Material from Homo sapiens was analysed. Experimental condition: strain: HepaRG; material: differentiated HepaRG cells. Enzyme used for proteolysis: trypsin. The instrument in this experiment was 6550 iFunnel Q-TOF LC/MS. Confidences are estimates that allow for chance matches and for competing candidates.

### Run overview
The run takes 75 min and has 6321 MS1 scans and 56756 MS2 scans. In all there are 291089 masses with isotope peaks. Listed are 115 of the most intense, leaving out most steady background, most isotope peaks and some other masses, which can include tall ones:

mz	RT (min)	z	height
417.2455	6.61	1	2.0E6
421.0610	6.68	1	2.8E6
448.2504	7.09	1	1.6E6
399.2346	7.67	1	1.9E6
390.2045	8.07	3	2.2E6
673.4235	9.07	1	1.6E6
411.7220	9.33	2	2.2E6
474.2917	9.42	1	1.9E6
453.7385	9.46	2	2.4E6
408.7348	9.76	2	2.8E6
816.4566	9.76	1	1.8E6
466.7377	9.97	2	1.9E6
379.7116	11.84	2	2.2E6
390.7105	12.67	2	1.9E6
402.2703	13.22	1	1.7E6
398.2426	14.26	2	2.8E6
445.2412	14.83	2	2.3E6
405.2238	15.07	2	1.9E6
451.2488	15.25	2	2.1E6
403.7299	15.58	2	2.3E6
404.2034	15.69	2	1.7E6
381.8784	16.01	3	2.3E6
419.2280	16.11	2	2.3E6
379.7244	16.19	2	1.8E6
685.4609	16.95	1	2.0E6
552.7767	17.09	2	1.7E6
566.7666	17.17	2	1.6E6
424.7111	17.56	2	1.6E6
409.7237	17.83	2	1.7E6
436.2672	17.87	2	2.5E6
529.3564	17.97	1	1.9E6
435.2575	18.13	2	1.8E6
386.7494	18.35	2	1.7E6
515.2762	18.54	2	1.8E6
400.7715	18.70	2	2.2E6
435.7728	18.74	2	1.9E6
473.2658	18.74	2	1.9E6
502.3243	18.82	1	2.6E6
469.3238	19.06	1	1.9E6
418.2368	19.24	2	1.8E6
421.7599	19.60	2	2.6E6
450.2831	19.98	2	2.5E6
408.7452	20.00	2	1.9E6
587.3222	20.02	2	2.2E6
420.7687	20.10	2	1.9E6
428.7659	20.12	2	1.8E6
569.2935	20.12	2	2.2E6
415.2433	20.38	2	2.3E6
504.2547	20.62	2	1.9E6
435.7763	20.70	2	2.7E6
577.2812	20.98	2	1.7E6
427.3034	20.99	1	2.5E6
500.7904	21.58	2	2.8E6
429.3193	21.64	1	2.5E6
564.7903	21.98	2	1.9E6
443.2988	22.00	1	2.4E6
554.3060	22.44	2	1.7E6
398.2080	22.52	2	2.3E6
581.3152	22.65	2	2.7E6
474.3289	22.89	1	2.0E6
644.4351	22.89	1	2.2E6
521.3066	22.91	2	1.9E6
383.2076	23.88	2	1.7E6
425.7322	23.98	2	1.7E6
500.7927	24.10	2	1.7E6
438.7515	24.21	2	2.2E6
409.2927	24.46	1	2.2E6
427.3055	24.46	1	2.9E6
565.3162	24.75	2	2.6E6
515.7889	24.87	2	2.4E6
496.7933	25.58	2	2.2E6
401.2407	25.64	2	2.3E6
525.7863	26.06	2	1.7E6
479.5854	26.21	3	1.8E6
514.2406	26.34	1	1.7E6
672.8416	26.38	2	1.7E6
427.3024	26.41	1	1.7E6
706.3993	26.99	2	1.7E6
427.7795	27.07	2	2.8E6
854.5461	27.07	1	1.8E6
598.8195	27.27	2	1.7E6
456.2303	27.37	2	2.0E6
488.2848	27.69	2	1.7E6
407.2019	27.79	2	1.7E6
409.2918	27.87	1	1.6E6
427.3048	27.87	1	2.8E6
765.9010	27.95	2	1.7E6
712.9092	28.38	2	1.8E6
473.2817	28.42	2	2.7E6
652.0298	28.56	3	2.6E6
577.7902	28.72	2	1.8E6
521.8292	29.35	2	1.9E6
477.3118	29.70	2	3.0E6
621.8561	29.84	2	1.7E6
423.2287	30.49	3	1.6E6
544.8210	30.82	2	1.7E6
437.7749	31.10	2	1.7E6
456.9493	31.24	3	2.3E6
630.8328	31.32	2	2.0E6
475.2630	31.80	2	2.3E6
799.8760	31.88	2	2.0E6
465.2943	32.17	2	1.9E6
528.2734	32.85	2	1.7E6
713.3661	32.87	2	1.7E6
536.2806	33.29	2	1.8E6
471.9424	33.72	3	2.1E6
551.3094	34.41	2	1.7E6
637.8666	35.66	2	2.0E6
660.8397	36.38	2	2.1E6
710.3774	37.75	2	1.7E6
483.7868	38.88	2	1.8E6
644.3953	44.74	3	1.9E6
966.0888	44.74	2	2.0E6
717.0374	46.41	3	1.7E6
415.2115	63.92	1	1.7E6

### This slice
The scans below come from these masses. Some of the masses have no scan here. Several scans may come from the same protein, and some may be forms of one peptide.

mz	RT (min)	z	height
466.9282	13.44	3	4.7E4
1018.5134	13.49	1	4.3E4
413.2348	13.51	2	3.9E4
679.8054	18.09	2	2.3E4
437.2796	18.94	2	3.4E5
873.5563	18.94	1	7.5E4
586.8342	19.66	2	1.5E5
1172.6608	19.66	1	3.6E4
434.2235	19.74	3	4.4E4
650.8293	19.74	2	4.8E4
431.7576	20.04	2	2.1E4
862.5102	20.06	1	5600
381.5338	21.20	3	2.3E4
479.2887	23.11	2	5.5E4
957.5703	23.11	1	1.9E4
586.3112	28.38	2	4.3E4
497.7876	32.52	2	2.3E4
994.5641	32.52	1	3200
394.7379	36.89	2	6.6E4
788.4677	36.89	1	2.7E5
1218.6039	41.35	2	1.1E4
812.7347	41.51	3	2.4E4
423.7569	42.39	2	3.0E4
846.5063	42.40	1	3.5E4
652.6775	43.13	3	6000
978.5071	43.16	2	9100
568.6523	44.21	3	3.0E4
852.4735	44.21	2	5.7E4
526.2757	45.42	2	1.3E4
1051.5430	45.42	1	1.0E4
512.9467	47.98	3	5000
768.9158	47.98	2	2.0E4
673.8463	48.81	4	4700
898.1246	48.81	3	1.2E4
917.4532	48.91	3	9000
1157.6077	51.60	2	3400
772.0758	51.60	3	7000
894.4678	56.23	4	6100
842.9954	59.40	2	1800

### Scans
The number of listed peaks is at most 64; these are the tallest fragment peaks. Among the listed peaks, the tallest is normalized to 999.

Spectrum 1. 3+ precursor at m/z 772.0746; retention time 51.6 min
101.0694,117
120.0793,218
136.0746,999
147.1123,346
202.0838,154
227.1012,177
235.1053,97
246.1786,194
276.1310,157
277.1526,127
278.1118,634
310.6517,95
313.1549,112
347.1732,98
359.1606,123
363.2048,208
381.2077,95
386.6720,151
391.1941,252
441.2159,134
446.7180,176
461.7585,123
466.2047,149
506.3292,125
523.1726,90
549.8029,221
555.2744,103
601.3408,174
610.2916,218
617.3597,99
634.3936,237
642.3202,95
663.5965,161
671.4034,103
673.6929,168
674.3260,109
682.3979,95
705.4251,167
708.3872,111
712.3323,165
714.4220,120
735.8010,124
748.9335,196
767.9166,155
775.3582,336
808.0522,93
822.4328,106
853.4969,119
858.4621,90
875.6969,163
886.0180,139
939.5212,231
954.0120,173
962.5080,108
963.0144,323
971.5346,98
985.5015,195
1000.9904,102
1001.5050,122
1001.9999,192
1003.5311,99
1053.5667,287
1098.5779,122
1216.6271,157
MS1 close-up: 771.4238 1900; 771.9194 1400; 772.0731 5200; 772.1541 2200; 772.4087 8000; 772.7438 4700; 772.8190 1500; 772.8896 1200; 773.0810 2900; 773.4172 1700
Shortlist:
  YNLPESAPLIYNSFAQFLVK | near certain
From: 5'-nucleotidase domain-containing protein 1 (NT5DC1, Q5TFE4)
Peak labels:
- Q immonium, 101.07
- F immonium, 120.08
- Y immonium, 136.07
- y1, 147.11
- int. PE, 227.10
- int. SF, 235.11
- y2, 246.18
- int. QF, 276.13
- int. IY, 277.15
- b2, 278.11
- a3, 363.20
- b3, 391.19
- y8-NH3++, 461.76
- y4, 506.33
- y5-NH3, 617.36
- y5, 634.39
- y6, 705.43
- b7, 775.36
- y8, 939.52
- y17++, 962.51
- b9, 985.50
- y9, 1053.57
- b10, 1098.58
- y10, 1216.63

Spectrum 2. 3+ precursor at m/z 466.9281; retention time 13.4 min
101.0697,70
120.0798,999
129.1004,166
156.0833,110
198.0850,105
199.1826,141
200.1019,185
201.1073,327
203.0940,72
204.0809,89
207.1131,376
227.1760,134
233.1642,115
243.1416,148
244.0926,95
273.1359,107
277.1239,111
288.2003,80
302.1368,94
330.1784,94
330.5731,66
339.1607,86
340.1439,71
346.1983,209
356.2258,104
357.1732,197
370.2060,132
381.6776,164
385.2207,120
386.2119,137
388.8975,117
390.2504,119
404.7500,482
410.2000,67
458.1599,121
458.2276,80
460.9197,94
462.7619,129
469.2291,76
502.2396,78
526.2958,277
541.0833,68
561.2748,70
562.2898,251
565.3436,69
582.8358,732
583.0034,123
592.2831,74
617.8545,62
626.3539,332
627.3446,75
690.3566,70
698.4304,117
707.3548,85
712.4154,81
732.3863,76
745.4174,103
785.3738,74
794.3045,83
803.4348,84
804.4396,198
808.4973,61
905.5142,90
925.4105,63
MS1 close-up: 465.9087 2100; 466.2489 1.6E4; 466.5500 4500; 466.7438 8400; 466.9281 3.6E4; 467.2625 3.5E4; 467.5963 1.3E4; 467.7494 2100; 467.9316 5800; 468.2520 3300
Shortlist:
  FSLQDPPNKKPK | near certain
From: UDP-glucose 6-dehydrogenase (UGDH, O60701)
Peak labels:
- Q immonium, 101.07
- F immonium, 120.08
- y1-H2O, 129.10
- a2, 207.11
- b3-H2O, 330.18
- y6++, 356.23
- int. LQD, 357.17
- y7++, 404.75
- b4-H2O, 458.23
- parent-H2O+++, 460.92
- y9++, 526.30
- int. PPNKK, 565.34
- y10++, 582.84
- y11++, 626.35
- b7, 785.37
- y7, 808.50
- y8-H2O, 905.51

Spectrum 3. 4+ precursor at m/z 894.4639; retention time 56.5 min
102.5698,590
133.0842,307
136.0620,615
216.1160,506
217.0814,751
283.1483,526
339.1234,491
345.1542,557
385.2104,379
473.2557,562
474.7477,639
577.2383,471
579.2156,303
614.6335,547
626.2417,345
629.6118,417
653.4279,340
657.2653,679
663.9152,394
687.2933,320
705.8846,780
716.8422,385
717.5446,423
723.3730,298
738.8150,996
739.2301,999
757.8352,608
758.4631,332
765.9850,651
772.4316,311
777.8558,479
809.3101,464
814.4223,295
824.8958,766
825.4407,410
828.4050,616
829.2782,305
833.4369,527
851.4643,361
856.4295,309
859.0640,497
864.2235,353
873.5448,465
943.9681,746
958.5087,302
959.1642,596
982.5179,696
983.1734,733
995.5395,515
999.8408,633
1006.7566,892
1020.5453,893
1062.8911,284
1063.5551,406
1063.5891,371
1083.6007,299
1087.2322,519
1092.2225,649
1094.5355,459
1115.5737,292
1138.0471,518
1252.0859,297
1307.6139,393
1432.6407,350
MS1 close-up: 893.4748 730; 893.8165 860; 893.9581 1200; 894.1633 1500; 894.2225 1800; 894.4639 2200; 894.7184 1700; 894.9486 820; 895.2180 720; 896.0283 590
Shortlist: unassigned

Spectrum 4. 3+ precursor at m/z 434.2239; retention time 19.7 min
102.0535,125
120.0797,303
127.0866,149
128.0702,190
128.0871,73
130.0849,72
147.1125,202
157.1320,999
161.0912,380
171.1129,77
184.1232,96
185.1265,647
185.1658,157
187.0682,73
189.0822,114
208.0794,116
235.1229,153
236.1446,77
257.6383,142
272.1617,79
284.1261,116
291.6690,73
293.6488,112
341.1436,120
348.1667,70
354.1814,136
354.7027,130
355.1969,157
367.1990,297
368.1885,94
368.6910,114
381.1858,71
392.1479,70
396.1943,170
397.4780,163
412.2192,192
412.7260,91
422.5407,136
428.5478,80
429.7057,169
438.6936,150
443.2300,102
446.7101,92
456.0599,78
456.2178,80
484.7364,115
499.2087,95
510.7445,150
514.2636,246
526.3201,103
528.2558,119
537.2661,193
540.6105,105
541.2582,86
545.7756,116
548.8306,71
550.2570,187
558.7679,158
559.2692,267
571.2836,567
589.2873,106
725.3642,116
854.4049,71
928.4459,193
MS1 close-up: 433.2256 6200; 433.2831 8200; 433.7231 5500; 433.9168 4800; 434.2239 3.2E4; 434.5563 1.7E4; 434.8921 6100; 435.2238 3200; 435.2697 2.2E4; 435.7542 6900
Shortlist:
  ALSTGEK(carb)GFGYK | very likely
From: Peptidyl-prolyl cis-trans isomerase A (PPIA, P62937)
Peak labels:
- E immonium, 102.05
- F immonium, 120.08
- y1-NH3, 130.08
- y1, 147.11
- a2, 157.13
- b2, 185.13
- y4++, 257.64
- b3, 272.16
- b4-H2O, 355.20
- y3, 367.20
- b5-H2O, 412.22
- parent-NH3+++, 428.55
- y8-NH3++, 456.22
- y4, 514.26
- b6-H2O, 541.26
- y10-NH3++, 550.26
- y10++, 558.77
- b6, 559.27
- y5, 571.28
- y6-NH3, 725.36
- y7-NH3, 854.40
- y8, 928.45

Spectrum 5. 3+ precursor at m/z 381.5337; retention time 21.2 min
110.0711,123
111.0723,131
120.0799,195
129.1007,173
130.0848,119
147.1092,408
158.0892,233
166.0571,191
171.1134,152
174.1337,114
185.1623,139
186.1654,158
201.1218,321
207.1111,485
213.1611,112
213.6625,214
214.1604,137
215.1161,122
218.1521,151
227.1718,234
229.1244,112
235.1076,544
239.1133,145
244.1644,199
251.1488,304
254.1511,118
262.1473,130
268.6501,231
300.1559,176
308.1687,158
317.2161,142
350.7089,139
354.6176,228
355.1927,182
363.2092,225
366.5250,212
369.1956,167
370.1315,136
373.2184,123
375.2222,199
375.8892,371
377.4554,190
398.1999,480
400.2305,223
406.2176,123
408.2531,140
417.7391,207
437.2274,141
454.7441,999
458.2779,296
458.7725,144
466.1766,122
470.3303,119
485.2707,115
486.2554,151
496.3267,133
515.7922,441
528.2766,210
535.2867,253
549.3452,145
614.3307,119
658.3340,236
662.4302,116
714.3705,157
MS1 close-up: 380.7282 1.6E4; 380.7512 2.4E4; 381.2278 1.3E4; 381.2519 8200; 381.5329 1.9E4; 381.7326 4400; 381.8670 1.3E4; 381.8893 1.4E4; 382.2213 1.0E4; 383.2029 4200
Shortlist:
  SFLHGPELDK | near certain
From: CD70 antigen (CD70, P32970)
Peak labels:
- H immonium, 110.07
- F immonium, 120.08
- y1-H2O, 129.10
- y1-NH3, 130.08
- y1, 147.11
- a2, 207.11
- b2, 235.11
- int. LHG, 308.17
- y3, 375.22
- y7++, 398.20
- y8++, 454.74
- y4-H2O, 486.26
- y9++, 528.28
- y6, 658.33

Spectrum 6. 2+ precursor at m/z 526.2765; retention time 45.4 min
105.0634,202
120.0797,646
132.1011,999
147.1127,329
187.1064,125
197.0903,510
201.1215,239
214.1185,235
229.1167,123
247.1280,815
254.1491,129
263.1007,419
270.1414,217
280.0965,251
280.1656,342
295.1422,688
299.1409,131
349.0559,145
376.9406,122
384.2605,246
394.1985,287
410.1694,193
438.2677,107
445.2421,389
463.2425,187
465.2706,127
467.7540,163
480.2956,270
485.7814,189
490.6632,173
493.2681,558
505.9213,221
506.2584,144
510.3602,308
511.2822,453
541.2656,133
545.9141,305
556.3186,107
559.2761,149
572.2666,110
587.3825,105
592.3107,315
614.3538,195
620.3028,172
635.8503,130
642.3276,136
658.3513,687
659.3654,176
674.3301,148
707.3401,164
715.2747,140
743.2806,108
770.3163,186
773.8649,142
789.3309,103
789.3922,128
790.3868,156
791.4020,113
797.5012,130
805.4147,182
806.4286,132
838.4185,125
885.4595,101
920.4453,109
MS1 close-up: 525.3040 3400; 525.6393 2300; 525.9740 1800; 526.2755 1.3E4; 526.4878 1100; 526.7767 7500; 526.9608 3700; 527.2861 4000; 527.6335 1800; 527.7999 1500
Shortlist:
  VNPTVFFDI | near certain
From: Peptidyl-prolyl cis-trans isomerase A (PPIA, P62937)
Peak labels:
- F immonium, 120.08
- y1, 132.10
- b2-NH3, 197.09
- b2, 214.12
- y2-H2O, 229.12
- y2, 247.13
- y3, 394.20
- int. FFD, 410.17
- int. PTVF, 445.24
- b5-H2O, 493.27
- b5, 511.28
- y4, 541.27
- int. PTVFF, 592.31
- b6, 658.35
- int. PTVFFD, 707.34
- b7, 805.41
- y7, 838.42
- b8, 920.45

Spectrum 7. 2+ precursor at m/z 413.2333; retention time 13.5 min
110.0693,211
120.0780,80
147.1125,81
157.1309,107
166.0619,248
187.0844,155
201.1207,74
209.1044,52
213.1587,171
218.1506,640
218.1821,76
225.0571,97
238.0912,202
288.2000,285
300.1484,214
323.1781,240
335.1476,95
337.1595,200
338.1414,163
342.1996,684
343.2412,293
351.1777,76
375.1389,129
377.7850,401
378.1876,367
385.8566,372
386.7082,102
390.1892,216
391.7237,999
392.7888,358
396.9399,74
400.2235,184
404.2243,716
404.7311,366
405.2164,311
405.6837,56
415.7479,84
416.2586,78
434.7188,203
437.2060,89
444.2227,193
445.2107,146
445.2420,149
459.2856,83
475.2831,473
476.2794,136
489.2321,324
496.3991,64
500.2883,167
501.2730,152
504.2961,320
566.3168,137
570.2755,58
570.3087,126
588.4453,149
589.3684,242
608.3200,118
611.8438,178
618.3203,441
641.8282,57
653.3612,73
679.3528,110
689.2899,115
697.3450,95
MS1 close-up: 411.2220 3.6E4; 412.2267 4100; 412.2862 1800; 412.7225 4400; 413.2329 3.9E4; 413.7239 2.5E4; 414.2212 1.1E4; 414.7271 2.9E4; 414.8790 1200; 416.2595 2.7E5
Shortlist: not identified

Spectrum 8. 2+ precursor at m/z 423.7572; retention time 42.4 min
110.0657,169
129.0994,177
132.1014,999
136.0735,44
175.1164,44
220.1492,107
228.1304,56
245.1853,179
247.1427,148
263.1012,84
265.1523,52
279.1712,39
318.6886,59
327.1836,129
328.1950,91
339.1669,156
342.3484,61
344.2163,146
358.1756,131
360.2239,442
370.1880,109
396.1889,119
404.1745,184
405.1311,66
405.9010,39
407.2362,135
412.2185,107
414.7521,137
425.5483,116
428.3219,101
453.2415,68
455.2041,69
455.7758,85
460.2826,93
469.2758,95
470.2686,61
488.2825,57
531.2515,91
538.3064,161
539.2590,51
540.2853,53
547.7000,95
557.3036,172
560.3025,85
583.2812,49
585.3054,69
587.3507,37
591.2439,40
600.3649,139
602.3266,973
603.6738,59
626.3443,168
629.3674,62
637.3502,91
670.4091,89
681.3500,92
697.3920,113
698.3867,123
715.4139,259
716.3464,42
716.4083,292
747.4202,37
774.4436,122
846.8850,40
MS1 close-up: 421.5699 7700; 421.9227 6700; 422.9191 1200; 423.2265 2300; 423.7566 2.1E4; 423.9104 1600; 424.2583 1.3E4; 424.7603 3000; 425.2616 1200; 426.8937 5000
Shortlist:
  VFLQNLL | very likely
From: Fumarylacetoacetase (FAH, P16930)
Peak labels:
- y1, 132.10
- y2, 245.19
- b2, 247.14
- b3, 360.22
- parent-H2O++, 414.75
- y4-H2O, 469.28
- b4-H2O, 470.27
- b4, 488.28
- b5-NH3, 585.31
- y5, 600.36
- b5, 602.33
- b6-H2O, 697.39
- b6-NH3, 698.39
- b6, 715.41

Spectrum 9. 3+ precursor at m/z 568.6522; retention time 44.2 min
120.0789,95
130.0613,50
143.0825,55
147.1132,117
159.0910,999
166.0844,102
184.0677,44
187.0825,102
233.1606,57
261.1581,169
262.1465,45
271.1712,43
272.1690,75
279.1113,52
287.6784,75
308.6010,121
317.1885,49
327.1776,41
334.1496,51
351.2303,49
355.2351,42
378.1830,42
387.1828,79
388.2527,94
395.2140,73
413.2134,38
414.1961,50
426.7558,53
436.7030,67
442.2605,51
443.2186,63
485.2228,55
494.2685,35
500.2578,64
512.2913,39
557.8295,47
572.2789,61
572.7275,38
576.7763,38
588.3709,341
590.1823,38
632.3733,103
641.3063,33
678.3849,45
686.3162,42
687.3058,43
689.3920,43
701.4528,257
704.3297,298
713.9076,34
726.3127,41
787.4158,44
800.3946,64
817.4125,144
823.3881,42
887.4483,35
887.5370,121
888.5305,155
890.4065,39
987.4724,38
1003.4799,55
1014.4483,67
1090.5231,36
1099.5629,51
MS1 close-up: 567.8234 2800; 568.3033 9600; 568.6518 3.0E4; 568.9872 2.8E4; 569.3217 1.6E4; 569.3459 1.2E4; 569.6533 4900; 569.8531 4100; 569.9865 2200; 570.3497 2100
Shortlist:
  IFNTNNLWISLAAVK | near certain
From: UTP--glucose-1-phosphate uridylyltransferase (UGP2, Q16851)
Peak labels:
- F immonium, 120.08
- y1, 147.11
- W immonium, 159.09
- a2, 233.16
- b2, 261.16
- y7++, 351.23
- y4, 388.25
- int. TNNL, 443.22
- y10++, 557.83
- b5-H2O, 572.28
- y6, 588.37
- b6-H2O, 686.32
- b6-NH3, 687.31
- y7, 701.45
- b6, 704.33
- y14-NH3++, 787.42
- b7-NH3, 800.39
- b7, 817.41
- y8, 887.54
- b8, 1003.48
- b9-NH3, 1099.56

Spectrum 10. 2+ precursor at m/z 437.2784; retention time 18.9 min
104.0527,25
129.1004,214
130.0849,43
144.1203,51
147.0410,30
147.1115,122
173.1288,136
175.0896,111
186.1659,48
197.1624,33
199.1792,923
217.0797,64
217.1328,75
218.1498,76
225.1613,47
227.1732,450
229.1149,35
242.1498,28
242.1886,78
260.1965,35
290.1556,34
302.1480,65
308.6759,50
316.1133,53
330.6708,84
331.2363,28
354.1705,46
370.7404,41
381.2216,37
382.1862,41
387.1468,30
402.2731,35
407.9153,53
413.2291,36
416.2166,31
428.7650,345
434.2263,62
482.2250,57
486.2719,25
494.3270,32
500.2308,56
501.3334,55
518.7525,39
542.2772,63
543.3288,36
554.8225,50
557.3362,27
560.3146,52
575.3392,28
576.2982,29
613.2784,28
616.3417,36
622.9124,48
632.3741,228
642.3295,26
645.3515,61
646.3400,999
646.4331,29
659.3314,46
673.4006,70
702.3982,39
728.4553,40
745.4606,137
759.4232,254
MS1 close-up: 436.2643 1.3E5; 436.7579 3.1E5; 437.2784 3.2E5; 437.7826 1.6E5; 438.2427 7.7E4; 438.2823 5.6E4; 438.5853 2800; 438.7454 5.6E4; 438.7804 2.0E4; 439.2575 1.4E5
Shortlist:
  KLMVALAK | very likely
From: Annexin A2 (ANXA2, P07355) (or a close relative)
Peak labels:
- M immonium, 104.05
- y1-H2O, 129.10
- y1-NH3, 130.08
- y1, 147.11
- y2, 218.15
- b2-NH3, 225.16
- b2, 242.19
- y3, 331.24
- y4, 402.27
- parent-NH3++, 428.77
- y5, 501.33
- b5, 543.33
- y6, 632.37
- y7, 745.46

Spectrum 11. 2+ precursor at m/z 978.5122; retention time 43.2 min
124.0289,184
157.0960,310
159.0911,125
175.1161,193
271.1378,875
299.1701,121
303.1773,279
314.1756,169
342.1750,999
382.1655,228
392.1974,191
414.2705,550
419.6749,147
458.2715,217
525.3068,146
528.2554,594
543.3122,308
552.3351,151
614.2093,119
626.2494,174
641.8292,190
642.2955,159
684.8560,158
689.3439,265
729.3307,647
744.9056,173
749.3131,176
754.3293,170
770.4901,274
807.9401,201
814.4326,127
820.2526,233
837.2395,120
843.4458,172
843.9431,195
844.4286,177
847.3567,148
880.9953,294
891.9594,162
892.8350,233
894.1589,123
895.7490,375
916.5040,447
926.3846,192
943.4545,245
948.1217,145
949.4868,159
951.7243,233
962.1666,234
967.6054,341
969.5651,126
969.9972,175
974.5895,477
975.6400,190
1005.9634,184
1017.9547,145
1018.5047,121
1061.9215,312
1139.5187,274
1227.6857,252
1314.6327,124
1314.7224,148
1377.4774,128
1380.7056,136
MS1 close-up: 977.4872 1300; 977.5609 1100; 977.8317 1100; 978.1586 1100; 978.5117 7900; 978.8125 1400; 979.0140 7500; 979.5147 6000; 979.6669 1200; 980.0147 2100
Shortlist:
  (carb)-INAWNSPTLPIYEPGLK | very likely
From: UDP-glucose 6-dehydrogenase (UGDH, O60701)
Peak labels:
- b1, 157.10
- W immonium, 159.09
- b2, 271.14
- a3, 314.18
- b3, 342.18
- y4, 414.27
- y5-H2O, 525.31
- b4, 528.26
- y5, 543.31
- b5, 642.30
- y6-NH3, 689.34
- b6, 729.33
- y14++, 807.94
- y15++, 843.45
- y15++ iso1, 843.94
- y16-NH3++, 891.96
- y8, 916.50
- parent-NH3++, 970.00
- y11, 1227.69
- y12, 1314.72

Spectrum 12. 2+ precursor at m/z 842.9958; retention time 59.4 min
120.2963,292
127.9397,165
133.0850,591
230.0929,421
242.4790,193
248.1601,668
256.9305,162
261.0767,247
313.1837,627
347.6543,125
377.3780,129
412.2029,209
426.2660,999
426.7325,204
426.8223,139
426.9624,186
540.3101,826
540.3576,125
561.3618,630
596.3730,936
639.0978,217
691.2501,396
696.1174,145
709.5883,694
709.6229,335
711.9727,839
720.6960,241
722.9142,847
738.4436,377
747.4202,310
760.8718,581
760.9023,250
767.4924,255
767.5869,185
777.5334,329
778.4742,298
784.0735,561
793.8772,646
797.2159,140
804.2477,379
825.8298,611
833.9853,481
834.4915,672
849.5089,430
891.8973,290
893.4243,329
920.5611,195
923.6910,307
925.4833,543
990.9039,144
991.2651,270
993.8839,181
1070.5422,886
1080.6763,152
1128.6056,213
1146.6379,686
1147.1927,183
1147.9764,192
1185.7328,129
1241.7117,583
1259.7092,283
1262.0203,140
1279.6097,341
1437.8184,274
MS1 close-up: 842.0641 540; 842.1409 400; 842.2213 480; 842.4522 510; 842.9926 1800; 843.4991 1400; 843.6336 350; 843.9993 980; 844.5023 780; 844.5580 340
Shortlist:
  (carb)-VVALIGVATAADTLVTK | toss-up
From: Palmitoyl-protein thioesterase ABHD10, mitochondrial (ABHD10, Q9NUJ1), if the peptide is right
Peak labels:
- y2, 248.16
- b3, 313.18
- b4, 426.27
- y5, 561.36
- b6, 596.37
- y7, 747.42
- parent-H2O++, 833.99
- parent-NH3++, 834.49
- b9-H2O, 849.51
- b10-H2O, 920.56
- y12-H2O, 1128.61
- y12, 1146.64
- y13-H2O, 1241.71
- y13, 1259.71
- b15, 1437.82

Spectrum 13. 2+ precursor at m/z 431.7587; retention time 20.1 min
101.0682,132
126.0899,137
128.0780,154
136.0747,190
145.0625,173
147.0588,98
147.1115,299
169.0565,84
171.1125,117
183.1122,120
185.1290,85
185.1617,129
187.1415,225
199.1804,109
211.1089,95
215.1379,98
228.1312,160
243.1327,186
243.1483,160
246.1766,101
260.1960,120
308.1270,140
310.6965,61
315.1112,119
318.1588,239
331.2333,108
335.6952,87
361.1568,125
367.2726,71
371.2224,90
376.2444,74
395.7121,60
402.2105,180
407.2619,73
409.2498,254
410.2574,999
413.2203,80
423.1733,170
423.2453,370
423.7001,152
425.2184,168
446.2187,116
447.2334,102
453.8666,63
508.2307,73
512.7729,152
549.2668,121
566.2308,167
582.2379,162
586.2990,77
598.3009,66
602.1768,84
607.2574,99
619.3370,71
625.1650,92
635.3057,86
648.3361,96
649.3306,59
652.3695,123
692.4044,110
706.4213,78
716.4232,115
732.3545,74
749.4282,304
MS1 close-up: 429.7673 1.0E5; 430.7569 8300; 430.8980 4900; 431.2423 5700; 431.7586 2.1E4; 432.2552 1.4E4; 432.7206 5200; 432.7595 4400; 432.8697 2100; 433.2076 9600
Shortlist:
  IGNK(carb)FLK | very likely
From: UDP-glucose 6-dehydrogenase (UGDH, O60701)
Peak labels:
- y1, 147.11
- b2, 171.11
- y2, 260.20
- y3, 407.26
- parent-NH3++, 423.25
- b5-NH3, 586.30
- y5, 692.40
- y6, 749.43

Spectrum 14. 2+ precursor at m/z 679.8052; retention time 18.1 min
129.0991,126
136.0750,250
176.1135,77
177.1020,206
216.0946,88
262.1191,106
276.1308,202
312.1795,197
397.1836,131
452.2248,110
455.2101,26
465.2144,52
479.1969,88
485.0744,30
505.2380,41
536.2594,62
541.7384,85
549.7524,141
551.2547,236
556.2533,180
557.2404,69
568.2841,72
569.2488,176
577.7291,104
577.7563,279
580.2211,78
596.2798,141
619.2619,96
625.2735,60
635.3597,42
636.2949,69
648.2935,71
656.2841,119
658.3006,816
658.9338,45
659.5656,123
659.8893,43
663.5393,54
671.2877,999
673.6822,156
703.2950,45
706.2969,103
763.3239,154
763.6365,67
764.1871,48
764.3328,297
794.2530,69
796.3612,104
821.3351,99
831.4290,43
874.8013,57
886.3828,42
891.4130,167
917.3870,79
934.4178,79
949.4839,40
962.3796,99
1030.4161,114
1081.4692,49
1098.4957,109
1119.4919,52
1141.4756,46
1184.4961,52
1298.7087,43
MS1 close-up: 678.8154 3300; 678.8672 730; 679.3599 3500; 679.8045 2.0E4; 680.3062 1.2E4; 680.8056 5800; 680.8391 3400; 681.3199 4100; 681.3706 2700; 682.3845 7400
Shortlist:
  GFGYK(carb)GSC(cam)FHR | toss-up
  (carb)-GFGYKGSC(cam)FHR | toss-up
Too few site-determining ions to place the modification firmly.
From: Peptidyl-prolyl cis-trans isomerase A (PPIA, P62937)
Peak labels, taking the likeliest candidate:
- Y immonium, 136.08
- a2, 177.10
- b3, 262.12
- y2, 312.18
- a5, 568.28
- y9-NH3++, 569.25
- y9++, 577.76
- b5, 596.28
- y4, 619.26
- parent-NH3++, 671.29
- y5, 706.30
- y6, 763.32
- y7-NH3, 917.39
- y7, 934.42
- b9-NH3, 1030.42
- b10, 1184.50

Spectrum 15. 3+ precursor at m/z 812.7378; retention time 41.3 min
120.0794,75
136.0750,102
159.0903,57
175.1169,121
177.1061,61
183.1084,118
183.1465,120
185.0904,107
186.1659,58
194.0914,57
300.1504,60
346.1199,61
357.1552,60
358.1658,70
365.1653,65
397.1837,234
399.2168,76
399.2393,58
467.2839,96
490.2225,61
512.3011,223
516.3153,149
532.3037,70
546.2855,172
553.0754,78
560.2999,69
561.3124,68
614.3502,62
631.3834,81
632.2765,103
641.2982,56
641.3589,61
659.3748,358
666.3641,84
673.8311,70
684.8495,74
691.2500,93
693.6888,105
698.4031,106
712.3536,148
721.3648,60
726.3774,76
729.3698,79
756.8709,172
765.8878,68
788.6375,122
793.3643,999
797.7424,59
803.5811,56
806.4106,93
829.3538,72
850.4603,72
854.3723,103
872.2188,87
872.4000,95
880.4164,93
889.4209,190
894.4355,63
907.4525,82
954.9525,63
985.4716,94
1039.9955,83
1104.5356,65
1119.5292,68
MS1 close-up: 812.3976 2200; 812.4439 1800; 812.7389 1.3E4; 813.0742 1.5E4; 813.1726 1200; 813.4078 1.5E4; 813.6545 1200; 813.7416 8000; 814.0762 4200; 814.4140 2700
Shortlist:
  VLDALFPC(cam)VQGGTTAIPGAFGC(cam)GK | toss-up
From: V-type proton ATPase catalytic subunit A (ATP6V1A, P38606), if the peptide is right
Peak labels:
- F immonium, 120.08
- int. PC(cam)V, 357.16
- y8++, 397.18
- b4, 399.22
- b5, 512.30
- b6-H2O, 641.36
- b6, 659.37
- y8, 793.36
- y18-H2O++, 880.42
- y18++, 889.42

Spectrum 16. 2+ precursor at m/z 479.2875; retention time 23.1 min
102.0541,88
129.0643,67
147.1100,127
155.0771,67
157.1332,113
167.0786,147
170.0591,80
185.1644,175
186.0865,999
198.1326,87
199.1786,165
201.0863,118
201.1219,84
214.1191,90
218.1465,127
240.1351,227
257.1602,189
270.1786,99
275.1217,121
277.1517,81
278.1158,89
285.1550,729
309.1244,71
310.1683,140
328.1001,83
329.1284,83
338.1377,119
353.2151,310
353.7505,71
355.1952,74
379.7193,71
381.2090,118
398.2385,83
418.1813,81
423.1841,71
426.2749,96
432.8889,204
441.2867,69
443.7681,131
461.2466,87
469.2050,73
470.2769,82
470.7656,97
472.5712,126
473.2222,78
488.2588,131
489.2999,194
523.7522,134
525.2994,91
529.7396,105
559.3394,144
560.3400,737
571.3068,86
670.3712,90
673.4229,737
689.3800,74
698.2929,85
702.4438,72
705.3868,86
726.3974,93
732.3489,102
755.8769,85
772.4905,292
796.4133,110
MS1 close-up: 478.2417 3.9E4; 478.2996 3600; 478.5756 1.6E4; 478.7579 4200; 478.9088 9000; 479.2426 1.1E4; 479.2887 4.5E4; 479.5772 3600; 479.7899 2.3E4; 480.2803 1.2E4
Shortlist:
  ANVIASALAK | near certain
From: UDP-glucuronosyltransferase 2B4 (UGT2B4, P06133)
Peak labels:
- y1, 147.11
- b2, 186.09
- y2-NH3, 201.12
- int. NV, 214.12
- y2, 218.15
- a3, 257.16
- b3, 285.16
- b4-NH3, 381.21
- b4, 398.24
- y9++, 443.77
- parent-H2O++, 470.28
- y5, 489.30
- y6, 560.34
- y7, 673.42
- y8, 772.49

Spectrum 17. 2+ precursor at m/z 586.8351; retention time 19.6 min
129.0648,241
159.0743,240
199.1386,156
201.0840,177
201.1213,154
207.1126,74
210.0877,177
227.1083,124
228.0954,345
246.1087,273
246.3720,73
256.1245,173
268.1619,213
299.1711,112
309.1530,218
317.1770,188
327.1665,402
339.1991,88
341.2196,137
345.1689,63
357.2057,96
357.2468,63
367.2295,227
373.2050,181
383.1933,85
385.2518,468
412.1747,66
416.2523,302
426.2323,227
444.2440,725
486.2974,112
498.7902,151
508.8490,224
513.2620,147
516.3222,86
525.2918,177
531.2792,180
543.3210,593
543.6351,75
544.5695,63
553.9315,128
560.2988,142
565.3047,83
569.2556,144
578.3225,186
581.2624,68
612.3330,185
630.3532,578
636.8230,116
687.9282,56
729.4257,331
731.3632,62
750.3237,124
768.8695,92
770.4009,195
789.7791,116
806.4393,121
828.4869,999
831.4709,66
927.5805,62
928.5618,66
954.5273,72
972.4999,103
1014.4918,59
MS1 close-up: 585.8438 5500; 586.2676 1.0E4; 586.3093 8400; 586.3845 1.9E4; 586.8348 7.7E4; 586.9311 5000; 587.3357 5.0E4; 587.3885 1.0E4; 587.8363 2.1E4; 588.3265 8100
Shortlist:
  ASSVVVSGTPIR | near certain
From: Fumarylacetoacetase (FAH, P16930)
Peak labels:
- b2, 159.07
- b3-H2O, 228.10
- b3, 246.11
- b4-H2O, 327.17
- int. SSVV, 373.21
- y3, 385.25
- a5, 416.25
- b5-H2O, 426.23
- b5, 444.24
- y4, 486.30
- y10-H2O++, 498.79
- b6, 543.32
- parent-NH3++, 578.32
- b7-H2O, 612.33
- b7, 630.35
- y7, 729.43
- b9-H2O, 770.40
- y8, 828.49
- y9, 927.58

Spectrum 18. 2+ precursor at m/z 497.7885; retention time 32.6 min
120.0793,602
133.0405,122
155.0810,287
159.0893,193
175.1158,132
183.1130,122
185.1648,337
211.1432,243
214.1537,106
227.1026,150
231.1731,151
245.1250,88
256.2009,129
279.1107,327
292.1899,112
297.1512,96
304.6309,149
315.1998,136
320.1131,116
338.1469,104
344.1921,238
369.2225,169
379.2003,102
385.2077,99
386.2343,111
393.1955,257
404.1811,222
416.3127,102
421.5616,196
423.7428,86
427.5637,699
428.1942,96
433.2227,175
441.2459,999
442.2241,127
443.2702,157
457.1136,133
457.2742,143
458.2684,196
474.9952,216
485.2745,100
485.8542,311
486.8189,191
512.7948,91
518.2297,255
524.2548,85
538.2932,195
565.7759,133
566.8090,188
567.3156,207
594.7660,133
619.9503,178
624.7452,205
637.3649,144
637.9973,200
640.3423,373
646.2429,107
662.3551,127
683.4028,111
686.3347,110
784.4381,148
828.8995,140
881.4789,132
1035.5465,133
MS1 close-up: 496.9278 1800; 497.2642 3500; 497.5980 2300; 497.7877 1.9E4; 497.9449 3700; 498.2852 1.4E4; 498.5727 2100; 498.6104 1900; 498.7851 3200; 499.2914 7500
Shortlist:
  IPFVYSLR | near certain
From: UDP-glucuronosyltransferase 2B4 (UGT2B4, P06133)
Peak labels:
- F immonium, 120.08
- y1, 175.12
- b2, 211.14
- int. PFV, 344.19
- y7++, 441.25
- b4, 457.27
- y4, 538.29
- y5, 637.36
- y6, 784.44
- y7, 881.48

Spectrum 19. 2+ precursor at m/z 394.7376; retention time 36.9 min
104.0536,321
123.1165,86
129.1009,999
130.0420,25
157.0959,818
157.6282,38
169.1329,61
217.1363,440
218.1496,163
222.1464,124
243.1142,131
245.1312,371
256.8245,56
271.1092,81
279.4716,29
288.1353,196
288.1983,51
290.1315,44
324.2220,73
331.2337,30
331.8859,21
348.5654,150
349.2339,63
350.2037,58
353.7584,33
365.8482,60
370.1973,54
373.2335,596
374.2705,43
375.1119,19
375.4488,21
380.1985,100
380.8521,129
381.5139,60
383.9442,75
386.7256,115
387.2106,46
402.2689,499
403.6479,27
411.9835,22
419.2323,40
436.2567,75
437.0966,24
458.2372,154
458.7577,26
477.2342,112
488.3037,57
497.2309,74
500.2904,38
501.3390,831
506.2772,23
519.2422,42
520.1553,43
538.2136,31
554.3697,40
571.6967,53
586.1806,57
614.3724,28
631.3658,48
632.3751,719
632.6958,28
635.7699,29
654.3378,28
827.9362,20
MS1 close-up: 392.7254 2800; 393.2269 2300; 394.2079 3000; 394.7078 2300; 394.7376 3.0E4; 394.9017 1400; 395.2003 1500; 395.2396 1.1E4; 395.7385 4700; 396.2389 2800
Against scan 10, this peptide measures about 85.08 Da lighter. The peaks in common include that scan's y2, y3, y4, y5 and y6. Moved by the same mass: scan 10's b5 to 458.24 (b4 here).
Shortlist:
  (carb)-LMVALAK | very likely
From: Annexin A2 (ANXA2, P07355) (or a close relative)
Peak labels:
- M immonium, 104.05
- a1, 129.10
- b1, 157.10
- y2, 218.15
- b2, 288.14
- y3, 331.23
- b3, 387.21
- y4, 402.27
- b4, 458.24
- y5, 501.34
- y6, 632.38

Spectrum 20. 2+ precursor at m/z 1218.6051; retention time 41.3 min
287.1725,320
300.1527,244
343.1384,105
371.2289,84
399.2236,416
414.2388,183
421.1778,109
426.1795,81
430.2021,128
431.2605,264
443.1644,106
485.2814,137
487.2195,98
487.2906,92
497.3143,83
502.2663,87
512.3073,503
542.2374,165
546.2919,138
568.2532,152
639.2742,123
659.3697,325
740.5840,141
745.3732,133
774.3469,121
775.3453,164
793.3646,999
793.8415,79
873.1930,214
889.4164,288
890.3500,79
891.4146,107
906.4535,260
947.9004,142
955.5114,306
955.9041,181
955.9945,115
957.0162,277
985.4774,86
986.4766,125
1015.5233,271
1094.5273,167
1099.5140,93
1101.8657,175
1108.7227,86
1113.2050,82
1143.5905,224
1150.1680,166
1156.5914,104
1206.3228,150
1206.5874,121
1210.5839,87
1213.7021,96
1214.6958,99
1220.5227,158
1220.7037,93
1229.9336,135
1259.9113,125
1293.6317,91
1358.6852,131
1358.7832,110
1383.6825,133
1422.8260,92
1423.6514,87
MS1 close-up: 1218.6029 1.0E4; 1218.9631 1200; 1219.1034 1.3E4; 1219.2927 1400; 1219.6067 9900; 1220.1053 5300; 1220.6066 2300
Shortlist:
  VLDALFPC(cam)VQGGTTAIPGAFGC(cam)GK | very likely
From: V-type proton ATPase catalytic subunit A (ATP6V1A, P38606)
Peak labels:
- int. LDA, 300.15
- a4, 371.23
- b4, 399.22
- b5, 512.31
- int. PC(cam)VQG, 542.24
- y5, 568.25
- b6, 659.37
- y8, 793.36
- y18++, 889.42
- y9, 906.45
- b9, 1015.52
- b10, 1143.59
- y14, 1293.63
- b13, 1358.69

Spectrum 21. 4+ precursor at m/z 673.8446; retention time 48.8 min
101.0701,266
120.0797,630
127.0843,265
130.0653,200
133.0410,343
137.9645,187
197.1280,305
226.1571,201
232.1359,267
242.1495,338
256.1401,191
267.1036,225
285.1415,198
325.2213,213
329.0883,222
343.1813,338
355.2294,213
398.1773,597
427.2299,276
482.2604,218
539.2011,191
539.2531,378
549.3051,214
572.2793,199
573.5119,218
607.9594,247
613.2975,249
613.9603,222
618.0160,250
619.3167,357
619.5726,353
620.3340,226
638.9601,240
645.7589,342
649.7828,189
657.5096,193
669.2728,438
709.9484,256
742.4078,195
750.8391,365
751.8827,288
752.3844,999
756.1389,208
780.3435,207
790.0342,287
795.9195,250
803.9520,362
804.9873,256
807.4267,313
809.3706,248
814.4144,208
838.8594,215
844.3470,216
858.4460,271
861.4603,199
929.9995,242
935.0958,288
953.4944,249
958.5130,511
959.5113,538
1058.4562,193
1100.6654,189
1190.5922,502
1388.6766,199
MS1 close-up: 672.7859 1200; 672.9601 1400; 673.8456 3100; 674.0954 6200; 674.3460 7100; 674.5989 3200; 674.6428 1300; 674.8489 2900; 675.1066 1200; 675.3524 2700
Shortlist:
  HEPVGVC(cam)GQIIPWNFPLVMQGWK | very likely
From: Aldehyde dehydrogenase X, mitochondrial (ALDH1B1, P30837)
Peak labels:
- Q immonium, 101.07
- F immonium, 120.08
- C(cam) immonium, 133.04
- b10++, 539.25
- b6, 619.32
- y12++, 751.88
- y7, 861.46
- y8, 958.51
- y8 iso1, 959.51
- b11, 1190.59
- y11-NH3, 1388.68

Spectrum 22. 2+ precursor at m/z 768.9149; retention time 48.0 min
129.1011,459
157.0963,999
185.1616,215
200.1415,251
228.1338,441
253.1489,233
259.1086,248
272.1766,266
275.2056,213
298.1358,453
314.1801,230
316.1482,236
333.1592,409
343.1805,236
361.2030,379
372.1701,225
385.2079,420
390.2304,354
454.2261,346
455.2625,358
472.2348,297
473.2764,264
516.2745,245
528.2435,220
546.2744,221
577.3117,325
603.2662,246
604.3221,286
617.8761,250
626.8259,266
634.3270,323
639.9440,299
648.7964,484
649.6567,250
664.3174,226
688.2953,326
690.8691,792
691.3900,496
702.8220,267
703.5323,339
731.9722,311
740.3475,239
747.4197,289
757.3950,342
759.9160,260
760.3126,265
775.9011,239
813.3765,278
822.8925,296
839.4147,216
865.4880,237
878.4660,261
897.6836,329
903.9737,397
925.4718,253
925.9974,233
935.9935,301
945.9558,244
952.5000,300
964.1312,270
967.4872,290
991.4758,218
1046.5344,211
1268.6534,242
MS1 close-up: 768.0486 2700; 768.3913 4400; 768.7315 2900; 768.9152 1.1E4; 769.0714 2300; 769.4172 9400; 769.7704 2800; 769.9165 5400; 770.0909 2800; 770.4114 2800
Shortlist:
  (carb)-IIDSLFNTVTDKK | very likely
From: UDP-glucose 6-dehydrogenase (UGDH, O60701)
Peak labels:
- a1, 129.10
- b1, 157.10
- y2, 275.21
- int. IDS-H2O, 298.14
- int. IDS, 316.15
- b3, 385.21
- y3, 390.23
- b4-H2O, 454.23
- b4, 472.23
- y4-H2O, 473.28
- y11++, 634.33
- y12++, 690.87
- y6, 691.39
- parent-H2O++, 759.92
- y8, 952.50
- b9, 1046.53

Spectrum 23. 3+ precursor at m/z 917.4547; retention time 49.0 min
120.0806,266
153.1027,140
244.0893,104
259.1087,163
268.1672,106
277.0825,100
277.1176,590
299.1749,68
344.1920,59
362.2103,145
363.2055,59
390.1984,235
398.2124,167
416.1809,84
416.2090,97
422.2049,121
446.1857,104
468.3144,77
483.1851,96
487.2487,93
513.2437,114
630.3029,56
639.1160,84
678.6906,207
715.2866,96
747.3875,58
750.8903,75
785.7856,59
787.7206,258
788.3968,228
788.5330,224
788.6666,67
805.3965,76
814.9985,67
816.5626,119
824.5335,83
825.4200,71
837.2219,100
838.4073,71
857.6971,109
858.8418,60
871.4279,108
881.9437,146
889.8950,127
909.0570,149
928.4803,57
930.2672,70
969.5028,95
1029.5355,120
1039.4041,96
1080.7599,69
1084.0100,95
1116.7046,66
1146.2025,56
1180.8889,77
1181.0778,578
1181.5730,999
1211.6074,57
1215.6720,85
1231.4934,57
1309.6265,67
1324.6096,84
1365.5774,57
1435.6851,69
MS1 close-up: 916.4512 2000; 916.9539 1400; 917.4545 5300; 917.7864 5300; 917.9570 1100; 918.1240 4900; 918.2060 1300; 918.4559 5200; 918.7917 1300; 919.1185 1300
Shortlist:
  (ac)-SFIPVAEDSDFPIHNLPYGVFSTR | very likely
From: Fumarylacetoacetase (FAH, P16930)
Peak labels:
- F immonium, 120.08
- b2-H2O, 259.11
- b2, 277.12
- a3, 362.21
- y3, 363.21
- b3, 390.20
- b4, 487.25
- y13++, 750.89
- y21+++, 787.72
- y15++, 881.94
- y21++, 1181.08
- y21++ iso1, 1181.57

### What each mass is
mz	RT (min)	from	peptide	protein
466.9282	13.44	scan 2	FSLQDPPNKKPK	UGDH
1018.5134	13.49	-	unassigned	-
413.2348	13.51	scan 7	unassigned	-
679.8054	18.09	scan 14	GFGYK(carb)GSC(cam)FHR (site uncertain)	PPIA
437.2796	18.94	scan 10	KLMVALAK	ANXA2 (or a close relative)
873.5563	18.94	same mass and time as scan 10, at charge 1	KLMVALAK	ANXA2 (or a close relative)
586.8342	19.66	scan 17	ASSVVVSGTPIR	FAH
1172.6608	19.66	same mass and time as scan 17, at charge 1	ASSVVVSGTPIR	FAH
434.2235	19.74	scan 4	ALSTGEK(carb)GFGYK	PPIA
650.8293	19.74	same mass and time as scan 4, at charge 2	ALSTGEK(carb)GFGYK	PPIA
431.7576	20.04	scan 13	IGNK(carb)FLK	UGDH
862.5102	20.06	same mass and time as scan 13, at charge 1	IGNK(carb)FLK	UGDH
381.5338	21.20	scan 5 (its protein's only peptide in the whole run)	SFLHGPELDK	CD70 (rests on one peptide)
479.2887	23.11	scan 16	ANVIASALAK	UGT2B4
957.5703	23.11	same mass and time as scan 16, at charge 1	ANVIASALAK	UGT2B4
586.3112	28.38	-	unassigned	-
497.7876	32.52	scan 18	IPFVYSLR	UGT2B4
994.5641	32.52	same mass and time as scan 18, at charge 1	IPFVYSLR	UGT2B4
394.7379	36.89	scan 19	(carb)-LMVALAK	ANXA2 (or a close relative)
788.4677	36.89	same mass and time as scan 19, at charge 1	(carb)-LMVALAK	ANXA2 (or a close relative)
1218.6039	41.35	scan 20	VLDALFPC(cam)VQGGTTAIPGAFGC(cam)GK	ATP6V1A
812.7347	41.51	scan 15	VLDALFPC(cam)VQGGTTAIPGAFGC(cam)GK (uncertain)	ATP6V1A, if the peptide is right
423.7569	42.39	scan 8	VFLQNLL	FAH
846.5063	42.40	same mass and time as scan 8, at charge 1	VFLQNLL	FAH
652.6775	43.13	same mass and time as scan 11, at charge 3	(carb)-INAWNSPTLPIYEPGLK	UGDH
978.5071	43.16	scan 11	(carb)-INAWNSPTLPIYEPGLK	UGDH
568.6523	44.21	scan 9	IFNTNNLWISLAAVK	UGP2
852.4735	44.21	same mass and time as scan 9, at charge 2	IFNTNNLWISLAAVK	UGP2
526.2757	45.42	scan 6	VNPTVFFDI	PPIA
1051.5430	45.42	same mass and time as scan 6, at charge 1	VNPTVFFDI	PPIA
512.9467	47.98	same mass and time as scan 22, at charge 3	(carb)-IIDSLFNTVTDKK	UGDH
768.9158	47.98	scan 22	(carb)-IIDSLFNTVTDKK	UGDH
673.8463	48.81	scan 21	HEPVGVC(cam)GQIIPWNFPLVMQGWK	ALDH1B1
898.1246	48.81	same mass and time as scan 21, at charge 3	HEPVGVC(cam)GQIIPWNFPLVMQGWK	ALDH1B1
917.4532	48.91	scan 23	(ac)-SFIPVAEDSDFPIHNLPYGVFSTR	FAH
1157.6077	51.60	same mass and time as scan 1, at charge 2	YNLPESAPLIYNSFAQFLVK	NT5DC1
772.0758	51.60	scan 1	YNLPESAPLIYNSFAQFLVK	NT5DC1
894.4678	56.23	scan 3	unassigned	-
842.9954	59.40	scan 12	(carb)-VVALIGVATAADTLVTK (only a guess)	ABHD10, if the peptide is right

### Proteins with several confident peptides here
- Scans 2, 11, 13 and 22: 4 peptides of UDP-glucose 6-dehydrogenase (UGDH, O60701). These scans cover residues 42-58, 261-267, 318-330 and 482-493 of its 494 residues.
- Scans 4, 6 and 14: 3 peptides of Peptidyl-prolyl cis-trans isomerase A (PPIA, P62937). These scans cover residues 2-10 and 38-55 of its 165 residues.
- Scans 8, 17 and 23: 3 peptides of Fumarylacetoacetase (FAH, P16930). These scans cover residues 2-25, 83-89 and 163-174 of its 419 residues.
- Scans 10 and 19: 2 peptides of Annexin A2 (ANXA2, P07355). These scans cover residues 169-176 of its 339 residues. Each could also come from a close relative.
- Scans 16 and 18: 2 peptides of UDP-glucuronosyltransferase 2B4 (UGT2B4, P06133). These scans cover residues 166-173 and 321-330 of its 528 residues.